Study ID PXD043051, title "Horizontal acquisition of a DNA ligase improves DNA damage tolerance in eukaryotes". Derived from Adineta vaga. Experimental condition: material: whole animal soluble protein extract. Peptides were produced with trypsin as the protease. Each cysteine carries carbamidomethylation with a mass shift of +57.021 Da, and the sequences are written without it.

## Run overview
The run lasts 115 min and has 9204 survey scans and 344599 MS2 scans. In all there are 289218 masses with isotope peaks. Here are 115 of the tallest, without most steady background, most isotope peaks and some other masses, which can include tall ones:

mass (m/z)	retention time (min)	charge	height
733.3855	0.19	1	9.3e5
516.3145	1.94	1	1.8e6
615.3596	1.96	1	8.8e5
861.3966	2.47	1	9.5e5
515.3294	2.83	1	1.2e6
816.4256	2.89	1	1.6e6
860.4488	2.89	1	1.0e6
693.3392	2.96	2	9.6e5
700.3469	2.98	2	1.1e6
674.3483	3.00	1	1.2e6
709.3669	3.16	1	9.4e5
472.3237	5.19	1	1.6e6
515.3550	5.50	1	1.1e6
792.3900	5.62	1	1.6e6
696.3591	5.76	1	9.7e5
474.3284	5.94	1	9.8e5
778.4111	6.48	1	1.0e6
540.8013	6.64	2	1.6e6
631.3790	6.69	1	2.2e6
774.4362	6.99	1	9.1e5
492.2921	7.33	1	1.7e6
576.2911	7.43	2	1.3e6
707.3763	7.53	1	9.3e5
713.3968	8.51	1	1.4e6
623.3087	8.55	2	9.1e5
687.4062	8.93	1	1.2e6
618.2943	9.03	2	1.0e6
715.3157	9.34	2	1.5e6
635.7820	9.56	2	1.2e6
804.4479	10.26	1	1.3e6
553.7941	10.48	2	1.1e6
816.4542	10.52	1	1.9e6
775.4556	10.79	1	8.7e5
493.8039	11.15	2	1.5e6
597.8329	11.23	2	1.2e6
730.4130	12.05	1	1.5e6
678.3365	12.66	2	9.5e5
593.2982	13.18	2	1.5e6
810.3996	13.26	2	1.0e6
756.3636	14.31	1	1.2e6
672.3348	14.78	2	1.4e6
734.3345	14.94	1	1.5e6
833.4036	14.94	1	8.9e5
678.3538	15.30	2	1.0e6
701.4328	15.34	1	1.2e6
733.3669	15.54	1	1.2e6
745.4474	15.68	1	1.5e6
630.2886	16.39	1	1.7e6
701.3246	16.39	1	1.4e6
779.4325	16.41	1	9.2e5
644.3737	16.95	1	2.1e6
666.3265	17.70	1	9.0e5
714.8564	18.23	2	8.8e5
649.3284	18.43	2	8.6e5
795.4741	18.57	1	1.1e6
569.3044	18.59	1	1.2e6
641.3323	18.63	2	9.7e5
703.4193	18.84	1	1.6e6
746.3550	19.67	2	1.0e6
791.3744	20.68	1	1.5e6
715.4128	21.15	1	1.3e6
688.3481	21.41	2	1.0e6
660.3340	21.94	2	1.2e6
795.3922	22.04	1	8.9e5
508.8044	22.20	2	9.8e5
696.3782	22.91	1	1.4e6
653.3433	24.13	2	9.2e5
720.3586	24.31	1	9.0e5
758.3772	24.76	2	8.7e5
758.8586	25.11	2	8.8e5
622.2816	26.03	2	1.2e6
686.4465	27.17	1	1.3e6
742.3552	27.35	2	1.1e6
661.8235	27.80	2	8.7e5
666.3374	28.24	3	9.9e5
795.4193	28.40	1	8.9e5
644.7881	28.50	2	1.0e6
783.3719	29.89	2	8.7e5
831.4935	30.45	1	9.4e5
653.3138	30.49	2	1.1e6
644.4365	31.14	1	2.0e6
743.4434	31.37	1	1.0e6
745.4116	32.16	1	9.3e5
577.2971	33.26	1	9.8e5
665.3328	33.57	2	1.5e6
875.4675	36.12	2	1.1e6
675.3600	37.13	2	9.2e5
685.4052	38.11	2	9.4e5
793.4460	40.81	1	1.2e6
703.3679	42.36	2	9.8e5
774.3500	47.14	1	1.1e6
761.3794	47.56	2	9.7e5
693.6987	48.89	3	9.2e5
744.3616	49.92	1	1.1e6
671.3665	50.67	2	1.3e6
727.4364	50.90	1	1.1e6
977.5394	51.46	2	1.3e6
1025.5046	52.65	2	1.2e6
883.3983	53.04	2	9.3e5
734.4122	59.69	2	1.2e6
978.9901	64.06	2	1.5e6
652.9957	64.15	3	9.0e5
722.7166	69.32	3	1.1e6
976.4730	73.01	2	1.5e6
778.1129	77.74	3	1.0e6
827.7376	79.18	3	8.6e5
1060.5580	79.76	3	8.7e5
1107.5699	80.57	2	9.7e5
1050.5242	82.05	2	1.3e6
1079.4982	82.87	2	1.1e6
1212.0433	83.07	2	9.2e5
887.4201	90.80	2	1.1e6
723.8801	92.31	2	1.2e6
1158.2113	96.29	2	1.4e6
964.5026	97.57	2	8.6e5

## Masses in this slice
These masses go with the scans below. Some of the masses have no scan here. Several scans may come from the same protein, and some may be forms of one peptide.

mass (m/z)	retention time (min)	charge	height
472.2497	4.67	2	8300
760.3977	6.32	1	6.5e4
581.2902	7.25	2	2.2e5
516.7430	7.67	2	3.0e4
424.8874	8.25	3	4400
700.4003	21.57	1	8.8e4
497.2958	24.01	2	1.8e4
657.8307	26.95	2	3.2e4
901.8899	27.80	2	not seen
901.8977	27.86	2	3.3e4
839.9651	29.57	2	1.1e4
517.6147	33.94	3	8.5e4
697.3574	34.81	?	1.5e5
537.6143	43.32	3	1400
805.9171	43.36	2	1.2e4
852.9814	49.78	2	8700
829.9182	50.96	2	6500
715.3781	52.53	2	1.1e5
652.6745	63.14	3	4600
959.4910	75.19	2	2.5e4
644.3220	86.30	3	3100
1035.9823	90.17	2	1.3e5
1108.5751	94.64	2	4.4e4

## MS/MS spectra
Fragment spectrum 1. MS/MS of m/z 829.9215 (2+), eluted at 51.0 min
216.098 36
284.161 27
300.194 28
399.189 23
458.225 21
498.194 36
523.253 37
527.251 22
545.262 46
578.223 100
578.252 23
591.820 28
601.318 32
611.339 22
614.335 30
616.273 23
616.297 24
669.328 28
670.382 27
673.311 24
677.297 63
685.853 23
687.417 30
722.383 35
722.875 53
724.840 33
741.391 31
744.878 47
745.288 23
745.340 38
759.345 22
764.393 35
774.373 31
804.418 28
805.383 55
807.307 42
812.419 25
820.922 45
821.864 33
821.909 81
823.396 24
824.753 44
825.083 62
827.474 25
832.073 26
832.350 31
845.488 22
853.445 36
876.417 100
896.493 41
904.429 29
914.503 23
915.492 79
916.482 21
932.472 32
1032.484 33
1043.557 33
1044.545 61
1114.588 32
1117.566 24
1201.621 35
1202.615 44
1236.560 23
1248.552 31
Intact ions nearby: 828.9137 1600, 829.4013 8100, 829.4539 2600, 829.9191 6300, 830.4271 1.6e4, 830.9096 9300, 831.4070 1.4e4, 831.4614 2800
Candidate sequences:
1. SQIESAES(-h2o)SAAQVLTR | 0.20
2. SQIESAESS(-h2o)AAQVLTR | 0.15
Positional isomers that this scan does not fully resolve.
Source protein: a variant or close relative of Paramyosin (XAT740_LOCUS16153, A0A814L4G3, Adineta ricciae), if the peptide is right
Matched peaks, assuming the first: y_6 687.417, y_8 845.488, y_9 914.503, y_10 1043.557, y_11 1114.588, y_12 1201.621, y_12^2 601.318, y_14^2 722.383, b_2 216.098, b_4 458.225, b_5 545.262, b_6 616.297, b_7 745.340, y_6-NH3 670.382, y_8-H2O 827.474, y_9-H2O 896.493, b_5-H2O 527.251, prec-H2O^2 820.922, y_12 13C 1202.615

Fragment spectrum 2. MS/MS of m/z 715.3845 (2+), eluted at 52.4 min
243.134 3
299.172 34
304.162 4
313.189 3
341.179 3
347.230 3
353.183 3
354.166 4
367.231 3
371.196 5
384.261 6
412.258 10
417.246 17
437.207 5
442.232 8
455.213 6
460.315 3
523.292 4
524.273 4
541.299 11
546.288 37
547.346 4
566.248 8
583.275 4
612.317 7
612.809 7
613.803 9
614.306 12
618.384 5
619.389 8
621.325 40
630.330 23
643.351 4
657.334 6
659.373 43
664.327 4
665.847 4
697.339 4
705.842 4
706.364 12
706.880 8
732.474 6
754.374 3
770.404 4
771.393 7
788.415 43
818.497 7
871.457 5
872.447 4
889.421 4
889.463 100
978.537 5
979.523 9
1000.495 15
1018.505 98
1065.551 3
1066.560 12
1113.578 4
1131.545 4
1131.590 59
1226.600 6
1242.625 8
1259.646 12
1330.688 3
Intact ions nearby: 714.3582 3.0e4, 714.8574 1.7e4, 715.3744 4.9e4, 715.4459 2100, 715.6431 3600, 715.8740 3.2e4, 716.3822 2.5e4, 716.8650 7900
Candidate sequences:
1. LAQLESELELER | 0.75
Source protein: a variant or close relative of Paramyosin (XAT740_LOCUS16153, A0A814L4G3, Adineta ricciae), if the peptide is right
Matched peaks: y_2 304.162, y_3 417.246, y_4 546.288, y_5 659.373, y_6 788.415, b_3 313.189, b_7 771.393, y_6-H2O 770.404, internal-QLE-H2O 353.183, internal-QLE 371.196, internal-AQLE 442.232
Probably mixed in: TTCSCSLASLLSK, 2+, precursor 714.35. Ions: y_3 347.230, y_4 460.315, y_5 547.346, y_6 618.384, y_8 818.497, y_9 978.537

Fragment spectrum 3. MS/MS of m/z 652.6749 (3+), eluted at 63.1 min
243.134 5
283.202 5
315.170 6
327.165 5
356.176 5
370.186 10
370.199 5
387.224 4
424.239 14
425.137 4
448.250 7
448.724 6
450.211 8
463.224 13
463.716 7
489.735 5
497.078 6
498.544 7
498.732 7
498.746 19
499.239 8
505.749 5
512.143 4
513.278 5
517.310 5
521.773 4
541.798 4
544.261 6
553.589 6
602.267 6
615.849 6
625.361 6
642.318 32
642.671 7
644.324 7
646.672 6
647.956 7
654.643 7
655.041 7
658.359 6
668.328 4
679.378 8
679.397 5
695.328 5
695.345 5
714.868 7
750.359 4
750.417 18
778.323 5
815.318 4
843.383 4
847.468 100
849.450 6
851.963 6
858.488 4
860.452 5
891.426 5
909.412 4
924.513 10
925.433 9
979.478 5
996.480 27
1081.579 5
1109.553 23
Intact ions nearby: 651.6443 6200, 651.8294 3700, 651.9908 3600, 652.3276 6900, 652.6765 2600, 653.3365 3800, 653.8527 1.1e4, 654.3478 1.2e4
Candidate sequences:
1. QREEVPEGALPAYLLDR | 0.90
Source protein: Ribosome biogenesis protein NSA2 homolog (EDS130_LOCUS10086, A0A814LIP8, Adineta ricciae)
Matched peaks: y_5 679.378, y_6 750.417, y_7 847.468, y_7^2 424.239, b_5 642.318, b_6^2 370.186, b_8 925.433, b_8^2 463.224, b_9 996.480, b_9^2 498.746, b_10 1109.553, b_9-H2O^2 489.735, prec-H2O^3 646.672

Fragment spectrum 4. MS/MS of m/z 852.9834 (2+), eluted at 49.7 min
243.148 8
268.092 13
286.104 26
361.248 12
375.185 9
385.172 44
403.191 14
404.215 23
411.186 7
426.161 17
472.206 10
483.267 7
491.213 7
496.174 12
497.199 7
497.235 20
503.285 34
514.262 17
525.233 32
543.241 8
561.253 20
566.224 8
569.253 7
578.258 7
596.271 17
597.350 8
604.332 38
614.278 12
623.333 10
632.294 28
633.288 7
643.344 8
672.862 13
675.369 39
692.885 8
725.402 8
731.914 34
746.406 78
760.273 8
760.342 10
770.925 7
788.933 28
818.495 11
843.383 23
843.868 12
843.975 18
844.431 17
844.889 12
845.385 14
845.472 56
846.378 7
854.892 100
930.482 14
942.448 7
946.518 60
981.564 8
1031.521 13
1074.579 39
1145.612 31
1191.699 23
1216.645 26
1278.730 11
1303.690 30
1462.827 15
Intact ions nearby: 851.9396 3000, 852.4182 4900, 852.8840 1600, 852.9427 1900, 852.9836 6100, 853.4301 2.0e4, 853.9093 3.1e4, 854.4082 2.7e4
Candidate sequences:
1. KNPSSPLYTSLGVITK | 0.99
Source protein: Ribosome biogenesis protein NSA2 homolog (EDS130_LOCUS10086, A0A814LIP8, Adineta ricciae)
Matched peaks: y_3 361.248, y_8 818.495, y_9 981.564, y_11 1191.699, y_12 1278.730, y_14 1462.827, y_14^2 731.914, y_15^2 788.933, b_2 243.148, b_5 514.262, b_12^2 623.333, b_13^2 672.862, b_5-NH3 497.235, b_15-H2O^2 770.925, prec-H2O^2 843.975

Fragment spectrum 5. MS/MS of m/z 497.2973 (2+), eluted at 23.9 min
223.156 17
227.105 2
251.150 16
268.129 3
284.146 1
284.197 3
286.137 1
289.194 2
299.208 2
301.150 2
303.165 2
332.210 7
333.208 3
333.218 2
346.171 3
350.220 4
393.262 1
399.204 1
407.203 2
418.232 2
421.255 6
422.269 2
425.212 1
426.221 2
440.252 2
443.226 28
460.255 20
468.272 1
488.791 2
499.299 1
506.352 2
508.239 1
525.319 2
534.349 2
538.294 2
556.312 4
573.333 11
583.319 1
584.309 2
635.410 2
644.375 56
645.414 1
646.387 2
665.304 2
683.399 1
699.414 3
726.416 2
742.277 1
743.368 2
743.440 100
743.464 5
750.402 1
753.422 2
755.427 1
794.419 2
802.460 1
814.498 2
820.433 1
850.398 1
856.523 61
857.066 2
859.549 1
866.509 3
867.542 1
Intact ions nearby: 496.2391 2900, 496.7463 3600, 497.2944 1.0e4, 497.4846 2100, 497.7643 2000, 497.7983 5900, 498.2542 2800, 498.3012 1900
Candidate sequences:
1. HLVALPSTR | 0.99
Source protein: NTF2-related export protein (EDS130_LOCUS7330, A0A813W214, Adineta ricciae)
Matched peaks: y_4 460.255, y_5 573.333, y_6 644.375, y_7 743.440, y_8 856.523, b_2 251.150, b_3 350.220, b_4 421.255, b_5 534.349, y_3-NH3 346.171, y_4-NH3 443.226, y_5-NH3 556.312, y_7-NH3 726.416, b_3-H2O 332.210, a_2 223.156, a_4 393.262, prec-NH3^2 488.791, internal-LVA 284.197

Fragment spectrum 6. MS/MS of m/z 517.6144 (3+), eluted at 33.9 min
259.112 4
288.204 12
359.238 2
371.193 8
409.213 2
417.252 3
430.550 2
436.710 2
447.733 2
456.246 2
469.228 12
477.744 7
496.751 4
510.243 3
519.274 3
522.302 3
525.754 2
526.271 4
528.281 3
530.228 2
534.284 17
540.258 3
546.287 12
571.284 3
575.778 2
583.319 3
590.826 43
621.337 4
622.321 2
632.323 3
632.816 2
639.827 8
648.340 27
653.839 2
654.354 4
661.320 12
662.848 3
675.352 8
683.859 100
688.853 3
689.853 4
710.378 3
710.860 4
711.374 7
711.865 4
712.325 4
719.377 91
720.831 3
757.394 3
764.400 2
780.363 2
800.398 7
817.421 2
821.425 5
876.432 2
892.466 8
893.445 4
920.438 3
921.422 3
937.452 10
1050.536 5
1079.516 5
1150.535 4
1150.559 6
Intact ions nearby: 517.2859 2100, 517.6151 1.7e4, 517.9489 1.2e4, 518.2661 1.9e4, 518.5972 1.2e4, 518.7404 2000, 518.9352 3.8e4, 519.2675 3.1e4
Candidate sequences: no reliable match

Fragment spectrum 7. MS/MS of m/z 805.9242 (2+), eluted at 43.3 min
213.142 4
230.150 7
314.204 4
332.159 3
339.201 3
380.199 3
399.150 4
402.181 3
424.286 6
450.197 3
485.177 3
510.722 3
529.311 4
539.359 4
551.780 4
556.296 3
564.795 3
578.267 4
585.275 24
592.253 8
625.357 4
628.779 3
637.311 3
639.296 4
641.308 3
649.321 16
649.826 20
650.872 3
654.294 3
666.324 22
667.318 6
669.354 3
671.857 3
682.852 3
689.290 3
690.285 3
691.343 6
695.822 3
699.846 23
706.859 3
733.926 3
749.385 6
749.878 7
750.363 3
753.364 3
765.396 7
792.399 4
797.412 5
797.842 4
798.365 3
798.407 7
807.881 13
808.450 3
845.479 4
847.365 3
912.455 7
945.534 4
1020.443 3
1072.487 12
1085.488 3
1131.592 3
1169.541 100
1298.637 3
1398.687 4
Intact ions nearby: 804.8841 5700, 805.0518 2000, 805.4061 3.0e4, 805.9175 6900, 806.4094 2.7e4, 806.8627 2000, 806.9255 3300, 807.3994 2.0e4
Candidate sequences:
1. LVTKPCFVGEGFTR | 0.99
Source protein: Ribosome biogenesis protein NSA2 homolog (EDS130_LOCUS10086, A0A814LIP8, Adineta ricciae)
Matched peaks: y_6 666.324, y_7 765.396, y_8 912.455, y_9 1072.487, y_10 1169.541, y_10^2 585.275, y_11^2 649.321, y_12 1398.687, y_12^2 699.846, y_13^2 749.385, b_3 314.204, b_5 539.359, b_8 945.534, b_10 1131.592, y_12-NH3^2 691.343, b_4-H2O 424.286, prec-NH3^2 797.412, internal-TK 230.150, y_11^2 13C 649.826

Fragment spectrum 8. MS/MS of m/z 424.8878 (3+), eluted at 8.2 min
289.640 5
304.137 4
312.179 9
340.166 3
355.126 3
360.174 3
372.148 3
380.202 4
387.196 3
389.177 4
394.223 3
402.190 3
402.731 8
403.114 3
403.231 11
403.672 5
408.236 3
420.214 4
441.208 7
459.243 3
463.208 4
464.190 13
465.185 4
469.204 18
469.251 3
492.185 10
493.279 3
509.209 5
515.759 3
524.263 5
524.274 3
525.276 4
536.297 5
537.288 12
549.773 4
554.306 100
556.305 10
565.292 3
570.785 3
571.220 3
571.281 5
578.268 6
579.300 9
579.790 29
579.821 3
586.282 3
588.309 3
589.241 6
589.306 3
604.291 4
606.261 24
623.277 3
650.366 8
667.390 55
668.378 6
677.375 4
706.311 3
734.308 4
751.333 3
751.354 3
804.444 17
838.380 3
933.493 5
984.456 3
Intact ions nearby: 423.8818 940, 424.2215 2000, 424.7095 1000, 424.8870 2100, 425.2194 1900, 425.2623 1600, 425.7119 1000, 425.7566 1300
Candidate sequences:
1. PQNEHIELHR | 0.99
Source protein: Ribosome biogenesis protein NSA2 homolog (EDS130_LOCUS10086, A0A814LIP8, Adineta ricciae)
Matched peaks: y_2 312.179, y_4 554.306, y_5 667.390, y_6 804.444, y_6^2 402.731, y_7 933.493, y_8^2 524.274, y_9^2 588.309, b_3 340.166, b_4 469.204, b_5 606.261, b_6^2 360.174, b_9^2 549.773, y_3-NH3 408.236, y_4-H2O 536.297, y_4-NH3 537.288, y_5-NH3 650.366, y_8-NH3^2 515.759, y_9-H2O^2 579.300, y_9-NH3^2 579.790, b_5-NH3 589.241, a_4 441.208, a_5 578.268, internal-HIEL 493.279, internal-QNEH 509.209

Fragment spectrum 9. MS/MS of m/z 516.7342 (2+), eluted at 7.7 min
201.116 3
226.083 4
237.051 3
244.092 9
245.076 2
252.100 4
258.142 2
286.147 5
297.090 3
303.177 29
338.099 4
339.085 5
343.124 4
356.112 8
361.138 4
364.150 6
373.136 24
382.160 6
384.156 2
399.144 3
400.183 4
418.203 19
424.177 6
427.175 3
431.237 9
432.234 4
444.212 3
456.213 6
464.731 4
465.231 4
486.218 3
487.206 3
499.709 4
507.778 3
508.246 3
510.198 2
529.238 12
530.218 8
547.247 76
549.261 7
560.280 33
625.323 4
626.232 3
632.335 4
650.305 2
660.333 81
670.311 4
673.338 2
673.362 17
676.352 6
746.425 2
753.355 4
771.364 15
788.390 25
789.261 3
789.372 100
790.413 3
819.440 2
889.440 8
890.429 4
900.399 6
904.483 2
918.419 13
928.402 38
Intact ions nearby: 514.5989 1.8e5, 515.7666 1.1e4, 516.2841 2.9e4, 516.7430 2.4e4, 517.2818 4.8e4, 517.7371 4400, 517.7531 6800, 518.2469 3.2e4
Candidate sequences:
1. NEEIEDQR | 0.95
Source protein: a variant or close relative of Paramyosin (XAT740_LOCUS16153, A0A814L4G3, Adineta ricciae)
Matched peaks: y_2 303.177, y_3 418.203, y_4 547.247, y_5 660.333, y_6 789.372, y_7 918.419, b_2 244.092, b_3 373.136, b_4 486.218, y_2-NH3 286.147, y_4-H2O 529.238, y_4-NH3 530.218, y_6-H2O 771.364, y_7-H2O 900.399, b_2-H2O 226.083, b_3-NH3 356.112, internal-ED 245.076, internal-EIED 487.206

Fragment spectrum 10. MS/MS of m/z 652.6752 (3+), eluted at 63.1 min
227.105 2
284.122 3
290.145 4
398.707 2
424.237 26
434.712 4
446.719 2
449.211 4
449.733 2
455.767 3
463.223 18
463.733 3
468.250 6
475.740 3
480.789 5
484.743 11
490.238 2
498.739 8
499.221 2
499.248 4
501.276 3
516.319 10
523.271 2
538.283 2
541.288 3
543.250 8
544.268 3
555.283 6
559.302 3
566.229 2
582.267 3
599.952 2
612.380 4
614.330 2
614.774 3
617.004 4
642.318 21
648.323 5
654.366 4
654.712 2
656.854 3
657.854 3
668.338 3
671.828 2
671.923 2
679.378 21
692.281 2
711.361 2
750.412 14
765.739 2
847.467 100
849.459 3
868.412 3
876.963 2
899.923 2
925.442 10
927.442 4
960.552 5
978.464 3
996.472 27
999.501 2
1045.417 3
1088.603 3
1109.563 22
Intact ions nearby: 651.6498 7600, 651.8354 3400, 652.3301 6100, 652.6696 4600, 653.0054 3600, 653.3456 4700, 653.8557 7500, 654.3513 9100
The same precursor as scan 3 and at about the same time. Shared peaks include that scan's b_8^2, b_9, b_9^2, b_10, y_5, y_6, y_7 and y_7^2.
Candidate sequences:
1. QREEVPEGALPAYLLDR | 0.99
Source protein: Ribosome biogenesis protein NSA2 homolog (EDS130_LOCUS10086, A0A814LIP8, Adineta ricciae)
Matched peaks: y_2 290.145, y_4 516.319, y_5 679.378, y_6 750.412, y_7 847.467, y_7^2 424.237, y_8 960.552, y_10 1088.603, y_12^2 657.854, b_4 543.250, b_5 642.318, b_7 868.412, b_7^2 434.712, b_8 925.442, b_8^2 463.223, b_9 996.472, b_9^2 498.739, b_10 1109.563, b_10^2 555.283, b_9-H2O 978.464, internal-PEG 284.122

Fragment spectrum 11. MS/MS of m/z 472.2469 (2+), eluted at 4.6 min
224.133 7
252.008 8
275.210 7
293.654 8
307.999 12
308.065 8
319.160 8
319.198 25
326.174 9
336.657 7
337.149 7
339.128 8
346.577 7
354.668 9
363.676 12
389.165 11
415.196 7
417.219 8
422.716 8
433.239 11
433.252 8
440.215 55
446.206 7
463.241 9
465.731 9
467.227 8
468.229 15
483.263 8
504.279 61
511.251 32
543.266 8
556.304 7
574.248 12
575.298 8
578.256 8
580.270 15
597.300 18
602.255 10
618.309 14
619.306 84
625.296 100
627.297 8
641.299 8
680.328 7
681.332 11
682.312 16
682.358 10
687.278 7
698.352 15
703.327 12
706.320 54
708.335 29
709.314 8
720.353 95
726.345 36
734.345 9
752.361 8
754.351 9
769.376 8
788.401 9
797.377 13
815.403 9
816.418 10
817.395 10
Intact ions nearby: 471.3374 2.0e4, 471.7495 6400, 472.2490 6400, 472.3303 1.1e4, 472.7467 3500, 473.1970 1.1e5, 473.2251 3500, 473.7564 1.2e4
Candidate sequences: unidentified

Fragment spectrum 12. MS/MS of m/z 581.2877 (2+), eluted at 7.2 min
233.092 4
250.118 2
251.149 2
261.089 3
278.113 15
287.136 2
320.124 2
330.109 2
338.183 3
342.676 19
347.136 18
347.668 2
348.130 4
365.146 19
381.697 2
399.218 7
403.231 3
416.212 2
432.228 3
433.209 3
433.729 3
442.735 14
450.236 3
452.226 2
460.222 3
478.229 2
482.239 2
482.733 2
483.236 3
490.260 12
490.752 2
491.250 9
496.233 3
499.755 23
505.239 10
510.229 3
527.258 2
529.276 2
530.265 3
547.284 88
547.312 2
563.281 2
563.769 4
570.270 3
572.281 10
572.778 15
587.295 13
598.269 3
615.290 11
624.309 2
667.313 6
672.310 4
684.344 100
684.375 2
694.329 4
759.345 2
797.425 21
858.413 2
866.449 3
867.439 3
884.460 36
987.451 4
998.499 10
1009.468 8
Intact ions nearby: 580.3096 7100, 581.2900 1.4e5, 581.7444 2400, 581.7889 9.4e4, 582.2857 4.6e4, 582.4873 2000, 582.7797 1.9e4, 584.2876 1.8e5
Candidate sequences:
1. YNSLHGSVER | 0.99
Source protein: a variant or close relative of Paramyosin (XAT740_LOCUS16153, A0A814L4G3, Adineta ricciae)
Matched peaks: y_3 403.231, y_4 490.260, y_5 547.284, y_6 684.344, y_6^2 342.676, y_7 797.425, y_7^2 399.218, y_8 884.460, y_8^2 442.735, y_9 998.499, y_9^2 499.755, b_2 278.113, b_3 365.146, b_4 478.229, b_5 615.290, b_6 672.310, b_7 759.345, b_8 858.413, b_9 987.451, y_2-NH3 287.136, y_5-H2O 529.276, y_5-NH3 530.265, y_6-NH3 667.313, y_8-H2O 866.449, y_8-NH3 867.439, y_8-H2O^2 433.729, y_9-H2O^2 490.752, b_2-NH3 261.089, b_3-H2O 347.136, b_4-H2O 460.222, b_5-NH3 598.269, a_2 250.118, a_4 450.236, a_5 587.295, prec-H2O^2 572.281, prec-NH3^2 572.778, internal-LH 251.149, internal-SLH 338.183, internal-NSLH 452.226

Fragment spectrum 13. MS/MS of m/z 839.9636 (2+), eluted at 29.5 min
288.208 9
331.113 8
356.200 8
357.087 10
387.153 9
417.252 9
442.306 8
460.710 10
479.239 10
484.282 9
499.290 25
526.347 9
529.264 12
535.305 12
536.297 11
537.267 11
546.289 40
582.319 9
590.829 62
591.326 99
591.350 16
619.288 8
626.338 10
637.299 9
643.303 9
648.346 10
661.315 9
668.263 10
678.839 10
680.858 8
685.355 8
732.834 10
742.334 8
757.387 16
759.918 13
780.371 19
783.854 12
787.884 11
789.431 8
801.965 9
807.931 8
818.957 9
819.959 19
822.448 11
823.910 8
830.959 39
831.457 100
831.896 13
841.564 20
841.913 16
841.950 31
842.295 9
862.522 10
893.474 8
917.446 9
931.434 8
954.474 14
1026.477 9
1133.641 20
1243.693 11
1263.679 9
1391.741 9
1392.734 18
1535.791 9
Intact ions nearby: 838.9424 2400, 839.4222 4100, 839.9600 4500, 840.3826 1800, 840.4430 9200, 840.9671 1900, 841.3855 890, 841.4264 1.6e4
Candidate sequences: unassigned

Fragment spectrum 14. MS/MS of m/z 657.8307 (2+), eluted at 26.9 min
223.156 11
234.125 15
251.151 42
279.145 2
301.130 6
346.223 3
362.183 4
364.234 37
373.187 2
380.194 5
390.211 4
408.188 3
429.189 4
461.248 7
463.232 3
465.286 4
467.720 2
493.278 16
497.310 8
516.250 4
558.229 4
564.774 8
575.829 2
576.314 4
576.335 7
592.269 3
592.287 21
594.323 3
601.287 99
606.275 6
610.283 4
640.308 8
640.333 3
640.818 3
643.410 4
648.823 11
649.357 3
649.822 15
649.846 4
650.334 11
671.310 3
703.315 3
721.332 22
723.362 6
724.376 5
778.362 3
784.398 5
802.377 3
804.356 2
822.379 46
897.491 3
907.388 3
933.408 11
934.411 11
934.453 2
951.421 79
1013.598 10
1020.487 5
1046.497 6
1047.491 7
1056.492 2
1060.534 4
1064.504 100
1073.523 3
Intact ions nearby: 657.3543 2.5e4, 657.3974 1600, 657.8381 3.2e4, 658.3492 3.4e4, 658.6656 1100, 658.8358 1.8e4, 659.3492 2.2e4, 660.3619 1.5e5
Candidate sequences:
1. LHLETEMATNR | 0.99
Source protein: a variant or close relative of Paramyosin (XAT740_LOCUS16153, A0A814L4G3, Adineta ricciae)
Matched peaks: y_3 390.211, y_4 461.248, y_5 592.287, y_6 721.332, y_7 822.379, y_8 951.421, y_9 1064.504, y_10^2 601.287, b_2 251.151, b_3 364.234, b_4 493.278, b_5 594.323, b_6 723.362, b_6^2 362.183, b_8^2 463.232, y_3-NH3 373.187, y_6-H2O 703.315, y_8-H2O 933.408, y_9-H2O 1046.497, b_3-H2O 346.223, b_5-H2O 576.314, a_2 223.156, a_4 465.286, prec-H2O^2 648.823, internal-HLE 380.194, y_8-H2O 13C 934.411
Probably mixed in: YHQEILLAAQK, 2+, precursor 657.37. Ions: b_2 301.130, b_3 429.189, b_4 558.229, b_6 784.398, y_9 1013.598

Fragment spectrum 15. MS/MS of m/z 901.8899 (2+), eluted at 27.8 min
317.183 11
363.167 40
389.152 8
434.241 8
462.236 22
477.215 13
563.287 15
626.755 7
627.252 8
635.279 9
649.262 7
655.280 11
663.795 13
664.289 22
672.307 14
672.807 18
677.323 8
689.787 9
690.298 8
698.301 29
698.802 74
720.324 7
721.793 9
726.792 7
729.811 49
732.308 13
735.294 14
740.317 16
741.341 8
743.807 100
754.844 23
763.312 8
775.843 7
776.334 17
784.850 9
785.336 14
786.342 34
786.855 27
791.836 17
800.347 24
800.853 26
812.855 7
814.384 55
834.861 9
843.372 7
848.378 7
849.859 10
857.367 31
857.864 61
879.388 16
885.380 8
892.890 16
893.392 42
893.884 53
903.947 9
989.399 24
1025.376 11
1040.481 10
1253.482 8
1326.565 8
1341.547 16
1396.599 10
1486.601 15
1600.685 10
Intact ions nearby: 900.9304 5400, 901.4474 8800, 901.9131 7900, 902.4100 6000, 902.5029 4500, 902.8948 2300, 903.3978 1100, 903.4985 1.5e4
Candidate sequences:
1. YAQVTNHPENDGCINA | 0.99
Source protein: Ribosome biogenesis protein NSA2 homolog (EDS130_LOCUS10086, A0A814LIP8, Adineta ricciae)
Matched peaks: y_3 317.183, y_4 477.215, y_6 649.262, y_7 763.312, y_9 989.399, y_12 1341.547, y_14^2 784.850, b_3 363.167, b_4 462.236, b_5 563.287, b_6 677.323, b_7 814.384, b_9 1040.481, b_11^2 635.279, b_12 1326.565, b_12^2 663.795, b_13 1486.601, b_13^2 743.807, b_14^2 800.347, b_15^2 857.367, y_14-H2O^2 775.843, y_14-NH3^2 776.334, b_12-NH3^2 655.280, b_13-NH3^2 735.294, b_14-NH3^2 791.836, a_4 434.241, prec-H2O^2 892.890, prec-NH3^2 893.392, b_14^2 13C 800.853, b_15^2 13C 857.864

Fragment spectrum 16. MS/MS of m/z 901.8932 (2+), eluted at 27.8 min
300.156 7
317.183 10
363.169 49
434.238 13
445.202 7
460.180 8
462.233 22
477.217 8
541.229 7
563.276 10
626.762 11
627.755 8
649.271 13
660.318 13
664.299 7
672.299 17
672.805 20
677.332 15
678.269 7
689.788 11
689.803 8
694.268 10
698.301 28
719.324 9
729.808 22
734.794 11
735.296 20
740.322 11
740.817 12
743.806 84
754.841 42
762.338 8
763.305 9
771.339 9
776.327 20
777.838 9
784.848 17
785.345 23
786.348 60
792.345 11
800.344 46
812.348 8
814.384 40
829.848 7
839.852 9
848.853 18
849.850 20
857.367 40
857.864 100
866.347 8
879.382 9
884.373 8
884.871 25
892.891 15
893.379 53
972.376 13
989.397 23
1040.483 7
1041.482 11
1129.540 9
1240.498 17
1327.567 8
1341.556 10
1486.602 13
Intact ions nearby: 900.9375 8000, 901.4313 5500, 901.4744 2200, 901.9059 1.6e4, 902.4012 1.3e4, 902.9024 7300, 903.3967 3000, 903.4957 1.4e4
Same precursor as scan 15 and at about the same time. The peaks in common include that scan's b_15^2, y_3, y_4, y_6, y_7, y_9, y_12 and y_14^2.
Candidate sequences:
1. YAQVTNHPENDGCINA | 0.99
Source protein: Ribosome biogenesis protein NSA2 homolog (EDS130_LOCUS10086, A0A814LIP8, Adineta ricciae)
Matched peaks: y_3 317.183, y_4 477.217, y_6 649.271, y_7 763.305, y_9 989.397, y_11 1240.498, y_12 1341.556, y_14^2 784.848, b_3 363.169, b_4 462.233, b_5 563.276, b_6 677.332, b_7 814.384, b_9 1040.483, b_13 1486.602, b_13^2 743.806, b_14^2 800.344, b_15^2 857.367, y_3-NH3 300.156, y_4-NH3 460.180, y_9-NH3 972.376, y_14-NH3^2 776.327, b_4-NH3 445.202, b_11-NH3^2 626.762, b_13-H2O^2 734.794, b_13-NH3^2 735.296, b_15-NH3^2 848.853, a_4 434.238, prec-H2O^2 892.891, prec-NH3^2 893.379, y_14^2 13C 785.345

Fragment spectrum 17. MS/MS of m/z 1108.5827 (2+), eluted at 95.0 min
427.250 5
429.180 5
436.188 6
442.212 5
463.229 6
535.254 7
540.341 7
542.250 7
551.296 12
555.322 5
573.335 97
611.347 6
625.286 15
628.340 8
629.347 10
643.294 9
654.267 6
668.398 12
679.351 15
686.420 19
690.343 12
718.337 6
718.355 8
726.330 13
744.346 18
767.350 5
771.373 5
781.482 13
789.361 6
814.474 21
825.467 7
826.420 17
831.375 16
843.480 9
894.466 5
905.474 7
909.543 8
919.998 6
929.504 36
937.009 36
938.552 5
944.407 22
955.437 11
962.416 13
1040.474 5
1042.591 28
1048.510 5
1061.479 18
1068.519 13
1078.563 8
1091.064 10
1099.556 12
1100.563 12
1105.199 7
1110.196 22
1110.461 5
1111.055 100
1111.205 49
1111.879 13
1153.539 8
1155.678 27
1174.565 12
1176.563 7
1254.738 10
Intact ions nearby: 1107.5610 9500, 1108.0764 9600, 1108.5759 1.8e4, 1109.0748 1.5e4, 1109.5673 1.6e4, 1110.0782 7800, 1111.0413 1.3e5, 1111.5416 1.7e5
Candidate sequences:
1. DLDPTTTSMVILDQLPSTIR | 0.99
Source protein: Centrosomal protein kizuna (BJG266_LOCUS34518, A0A815GTR2, Adineta steineri)
Matched peaks: y_5 573.335, y_6 686.420, y_7 814.474, y_8 929.504, y_9 1042.591, y_10 1155.678, y_11 1254.738, y_17^2 937.009, b_5 542.250, b_6 643.294, b_7 744.346, b_8 831.375, b_9 962.416, b_10 1061.479, b_11 1174.565, y_5-H2O 555.322, b_6-H2O 625.286, b_7-H2O 726.330, b_9-H2O 944.407

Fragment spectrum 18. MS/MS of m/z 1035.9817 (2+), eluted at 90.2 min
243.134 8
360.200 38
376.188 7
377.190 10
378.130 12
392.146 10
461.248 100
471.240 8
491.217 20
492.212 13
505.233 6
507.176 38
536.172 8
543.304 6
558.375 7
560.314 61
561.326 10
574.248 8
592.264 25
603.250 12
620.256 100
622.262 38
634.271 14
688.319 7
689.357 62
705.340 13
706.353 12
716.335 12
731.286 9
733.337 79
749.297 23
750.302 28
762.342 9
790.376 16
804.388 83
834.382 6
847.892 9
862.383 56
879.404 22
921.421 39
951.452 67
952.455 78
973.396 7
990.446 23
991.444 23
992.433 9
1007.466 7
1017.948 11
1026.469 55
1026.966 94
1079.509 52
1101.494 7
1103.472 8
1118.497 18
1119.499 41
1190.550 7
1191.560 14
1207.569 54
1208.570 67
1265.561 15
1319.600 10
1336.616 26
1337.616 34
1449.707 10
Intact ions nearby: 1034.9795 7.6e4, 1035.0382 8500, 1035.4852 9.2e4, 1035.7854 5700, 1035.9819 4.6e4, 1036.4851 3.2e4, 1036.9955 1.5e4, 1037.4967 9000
Candidate sequences:
1. IDFDELEQQFDEITTAR(cit) | 0.65
2. IDFDELEQQFDEITTAR as its M+1 isotope | 0.30
Source protein: a variant or close relative of Paramyosin (XAT740_LOCUS16153, A0A814L4G3, Adineta ricciae)
Matched peaks, assuming the first: b_3 376.188, b_4 491.217, b_5 620.256, b_6 733.337, b_7 862.383, b_8 990.446, b_9 1118.497, b_10 1265.561, y_10-H2O 1191.560, b_8-NH3 973.396, b_9-NH3 1101.494, a_5 592.264, prec-H2O^2 1026.966, internal-DFD 378.130, internal-FDE 392.146, internal-DFDE 507.176, b_8 13C 991.444

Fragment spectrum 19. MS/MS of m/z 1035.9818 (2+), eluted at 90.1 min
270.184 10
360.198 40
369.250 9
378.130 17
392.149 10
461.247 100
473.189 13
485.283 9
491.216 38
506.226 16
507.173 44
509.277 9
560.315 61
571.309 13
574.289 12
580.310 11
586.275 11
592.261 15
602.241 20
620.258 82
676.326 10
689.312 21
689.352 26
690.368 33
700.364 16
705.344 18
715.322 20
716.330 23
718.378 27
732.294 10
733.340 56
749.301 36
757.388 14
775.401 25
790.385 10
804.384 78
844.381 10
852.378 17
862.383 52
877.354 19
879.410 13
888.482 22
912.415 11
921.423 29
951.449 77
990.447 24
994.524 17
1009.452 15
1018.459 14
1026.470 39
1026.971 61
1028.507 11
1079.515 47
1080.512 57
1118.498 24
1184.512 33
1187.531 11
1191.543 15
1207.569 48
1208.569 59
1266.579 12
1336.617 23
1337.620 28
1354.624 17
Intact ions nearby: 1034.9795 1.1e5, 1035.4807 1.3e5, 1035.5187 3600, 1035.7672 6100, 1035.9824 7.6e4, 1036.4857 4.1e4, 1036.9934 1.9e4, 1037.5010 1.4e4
Candidate sequences:
1. IDFDELEQQFDEITTAR as its M+1 isotope | 0.99
Source protein: a variant or close relative of Paramyosin (XAT740_LOCUS16153, A0A814L4G3, Adineta ricciae)
Matched peaks: y_6 690.368, y_9 1080.512, y_10 1208.569, y_11 1337.620, y_13^2 790.385, y_15^2 921.423, b_4 491.216, b_5 620.258, b_6 733.340, b_7 862.383, b_8 990.447, b_9 1118.498, y_10-NH3 1191.543, y_15-H2O^2 912.415, b_5-H2O 602.241, b_6-H2O 715.322, b_7-H2O 844.381, a_5 592.261, a_6 705.344, prec-H2O^2 1026.470, prec-NH3^2 1026.971, internal-DFD 378.130, internal-DFDE 507.173, b_6-H2O 13C 716.330

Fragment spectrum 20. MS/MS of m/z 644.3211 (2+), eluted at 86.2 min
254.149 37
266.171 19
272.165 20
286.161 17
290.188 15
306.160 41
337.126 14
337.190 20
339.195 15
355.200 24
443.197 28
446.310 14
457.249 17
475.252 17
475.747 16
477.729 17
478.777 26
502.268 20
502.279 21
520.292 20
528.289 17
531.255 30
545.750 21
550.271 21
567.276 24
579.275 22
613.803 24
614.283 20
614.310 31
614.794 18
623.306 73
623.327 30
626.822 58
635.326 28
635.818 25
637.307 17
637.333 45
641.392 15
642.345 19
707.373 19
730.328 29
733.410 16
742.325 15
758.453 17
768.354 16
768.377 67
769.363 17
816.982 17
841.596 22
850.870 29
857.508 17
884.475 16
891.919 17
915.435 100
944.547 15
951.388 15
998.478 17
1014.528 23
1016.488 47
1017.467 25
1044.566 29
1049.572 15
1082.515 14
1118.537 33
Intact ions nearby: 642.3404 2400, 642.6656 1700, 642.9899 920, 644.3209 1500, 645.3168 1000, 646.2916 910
Candidate sequences: unknown

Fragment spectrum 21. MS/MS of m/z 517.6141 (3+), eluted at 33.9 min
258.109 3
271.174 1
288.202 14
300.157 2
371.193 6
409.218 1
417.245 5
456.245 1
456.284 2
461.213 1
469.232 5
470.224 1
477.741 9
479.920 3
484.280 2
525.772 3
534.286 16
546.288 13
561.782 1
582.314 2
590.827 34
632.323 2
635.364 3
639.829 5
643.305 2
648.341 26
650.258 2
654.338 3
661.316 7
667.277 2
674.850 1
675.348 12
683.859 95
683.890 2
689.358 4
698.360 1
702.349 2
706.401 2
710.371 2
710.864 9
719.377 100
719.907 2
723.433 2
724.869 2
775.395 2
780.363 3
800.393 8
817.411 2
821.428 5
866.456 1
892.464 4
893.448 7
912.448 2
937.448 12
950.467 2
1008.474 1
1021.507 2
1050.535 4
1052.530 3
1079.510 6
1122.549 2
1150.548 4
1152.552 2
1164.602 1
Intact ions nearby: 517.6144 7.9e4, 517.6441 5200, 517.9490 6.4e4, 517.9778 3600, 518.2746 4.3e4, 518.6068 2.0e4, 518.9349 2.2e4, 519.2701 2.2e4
Candidate sequences: no reliable match

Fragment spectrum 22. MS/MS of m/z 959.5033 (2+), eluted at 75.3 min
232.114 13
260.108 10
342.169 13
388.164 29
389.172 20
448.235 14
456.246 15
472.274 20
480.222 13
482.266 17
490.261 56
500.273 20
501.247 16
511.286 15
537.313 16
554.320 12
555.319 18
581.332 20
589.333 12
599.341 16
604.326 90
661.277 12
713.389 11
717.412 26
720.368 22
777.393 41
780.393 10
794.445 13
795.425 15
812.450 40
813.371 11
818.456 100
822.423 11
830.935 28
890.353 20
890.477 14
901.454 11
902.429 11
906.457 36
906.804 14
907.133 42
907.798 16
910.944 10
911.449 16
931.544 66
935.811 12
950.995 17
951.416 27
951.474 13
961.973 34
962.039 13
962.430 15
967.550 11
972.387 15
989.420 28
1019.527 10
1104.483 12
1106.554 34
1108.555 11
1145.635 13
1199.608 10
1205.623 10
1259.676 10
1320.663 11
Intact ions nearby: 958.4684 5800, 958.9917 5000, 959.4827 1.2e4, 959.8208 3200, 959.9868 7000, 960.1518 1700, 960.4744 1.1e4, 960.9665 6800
Candidate sequences:
1. GTVLEVNVSELGMVTQGGK | 0.99
Source protein: Ribosome biogenesis protein NSA2 homolog (EDS130_LOCUS10086, A0A814LIP8, Adineta ricciae)
Matched peaks: y_5 490.261, y_6 589.333, y_7 720.368, y_8 777.393, y_9 890.477, y_10 1019.527, y_11 1106.554, y_12 1205.623, y_16^2 830.935, b_5 500.273, b_6 599.341, b_7 713.389, b_8 812.450, y_16-NH3^2 822.423, b_5-H2O 482.266, b_6-H2O 581.332, b_8-H2O 794.445, b_8-NH3 795.425, a_5 472.274, prec-NH3^2 950.995, internal-LEVN 456.246
Probably mixed in: VCQLCNDVLTLGVMAAR, 2+, precursor 960.49. Ions: b_2 260.108, b_3 388.164, y_4 448.235, b_4 501.247, y_6 604.326, b_5 661.277, y_7 717.412, y_8 818.456, b_7 890.353, y_9 931.544, b_8 989.420, y_11 1145.635, y_12 1259.676

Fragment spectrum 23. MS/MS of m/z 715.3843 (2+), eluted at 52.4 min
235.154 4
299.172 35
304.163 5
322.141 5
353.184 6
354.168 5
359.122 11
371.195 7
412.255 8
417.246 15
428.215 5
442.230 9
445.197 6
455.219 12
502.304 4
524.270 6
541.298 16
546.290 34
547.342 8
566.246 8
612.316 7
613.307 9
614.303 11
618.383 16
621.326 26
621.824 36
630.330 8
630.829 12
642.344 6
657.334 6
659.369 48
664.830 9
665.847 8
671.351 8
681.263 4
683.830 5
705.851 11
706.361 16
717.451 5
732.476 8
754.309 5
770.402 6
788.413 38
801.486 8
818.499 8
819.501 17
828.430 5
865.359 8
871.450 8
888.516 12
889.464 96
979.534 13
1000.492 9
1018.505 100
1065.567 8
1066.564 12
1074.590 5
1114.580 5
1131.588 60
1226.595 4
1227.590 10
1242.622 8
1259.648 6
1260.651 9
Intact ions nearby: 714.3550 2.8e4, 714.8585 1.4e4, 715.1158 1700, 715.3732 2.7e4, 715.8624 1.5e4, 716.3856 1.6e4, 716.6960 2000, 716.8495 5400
Candidate sequences:
1. LAQLESELELER | 0.70
Source protein: a variant or close relative of Paramyosin (XAT740_LOCUS16153, A0A814L4G3, Adineta ricciae), if the peptide is right
Matched peaks: y_2 304.163, y_3 417.246, y_4 546.290, y_5 659.369, y_6 788.413, b_6 642.344, y_6-H2O 770.402, y_10-H2O^2 614.303, prec-H2O^2 706.361
Probably mixed in: TTCSCSLASLLSK, 2+, precursor 714.35. Ions: y_5 547.342, y_6 618.383, y_8 818.499, y_10 1065.567

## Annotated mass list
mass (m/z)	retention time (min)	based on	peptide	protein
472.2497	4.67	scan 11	not assigned	-
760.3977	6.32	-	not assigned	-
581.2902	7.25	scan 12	YNSLHGSVER	a variant or close relative of Paramyosin (A0A814L4G3)
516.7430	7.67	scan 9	NEEIEDQR	a variant or close relative of Paramyosin (A0A814L4G3)
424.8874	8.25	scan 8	PQNEHIELHR	Ribosome biogenesis protein NSA2 homolog (A0A814LIP8)
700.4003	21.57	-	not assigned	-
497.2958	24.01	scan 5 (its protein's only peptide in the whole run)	HLVALPSTR	NTF2-related export protein (A0A813W214) (rests on one peptide)
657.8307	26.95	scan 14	LHLETEMATNR	a variant or close relative of Paramyosin (A0A814L4G3)
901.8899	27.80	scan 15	YAQVTNHPENDGCINA	Ribosome biogenesis protein NSA2 homolog (A0A814LIP8)
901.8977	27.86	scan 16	YAQVTNHPENDGCINA	Ribosome biogenesis protein NSA2 homolog (A0A814LIP8)
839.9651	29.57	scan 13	not assigned	-
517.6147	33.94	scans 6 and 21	not assigned	-
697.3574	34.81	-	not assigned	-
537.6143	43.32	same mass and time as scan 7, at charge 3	LVTKPCFVGEGFTR	Ribosome biogenesis protein NSA2 homolog (A0A814LIP8)
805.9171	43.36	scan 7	LVTKPCFVGEGFTR	Ribosome biogenesis protein NSA2 homolog (A0A814LIP8)
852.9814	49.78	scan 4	KNPSSPLYTSLGVITK	Ribosome biogenesis protein NSA2 homolog (A0A814LIP8)
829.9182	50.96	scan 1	SQIESAES(-h2o)SAAQVLTR (only a guess)	a variant or close relative of Paramyosin (A0A814L4G3), if the peptide is right
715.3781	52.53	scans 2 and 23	LAQLESELELER (uncertain)	a variant or close relative of Paramyosin (A0A814L4G3), if the peptide is right
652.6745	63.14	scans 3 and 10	QREEVPEGALPAYLLDR	Ribosome biogenesis protein NSA2 homolog (A0A814LIP8)
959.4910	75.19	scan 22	GTVLEVNVSELGMVTQGGK	Ribosome biogenesis protein NSA2 homolog (A0A814LIP8)
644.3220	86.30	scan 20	not assigned	-
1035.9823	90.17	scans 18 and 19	IDFDELEQQFDEITTAR as its M+1 isotope	a variant or close relative of Paramyosin (A0A814L4G3)
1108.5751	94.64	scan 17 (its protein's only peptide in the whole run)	DLDPTTTSMVILDQLPSTIR	Centrosomal protein kizuna (A0A815GTR2) (rests on one peptide)

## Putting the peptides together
- Scans 3, 4, 7, 8, 10, 15, 16 and 22: 6 peptides of Ribosome biogenesis protein NSA2 homolog (EDS130_LOCUS10086, A0A814LIP8, Adineta ricciae). These scans cover residues 2-11, 75-91, 147-160, 199-233 and 239-254 of its 258 residues.
- Scans 9, 12, 14, 18 and 19: 4 peptides of Paramyosin (XAT740_LOCUS16153, A0A814L4G3, Adineta ricciae) or of its close relatives. Scans 1, 2 and 23 may belong here too.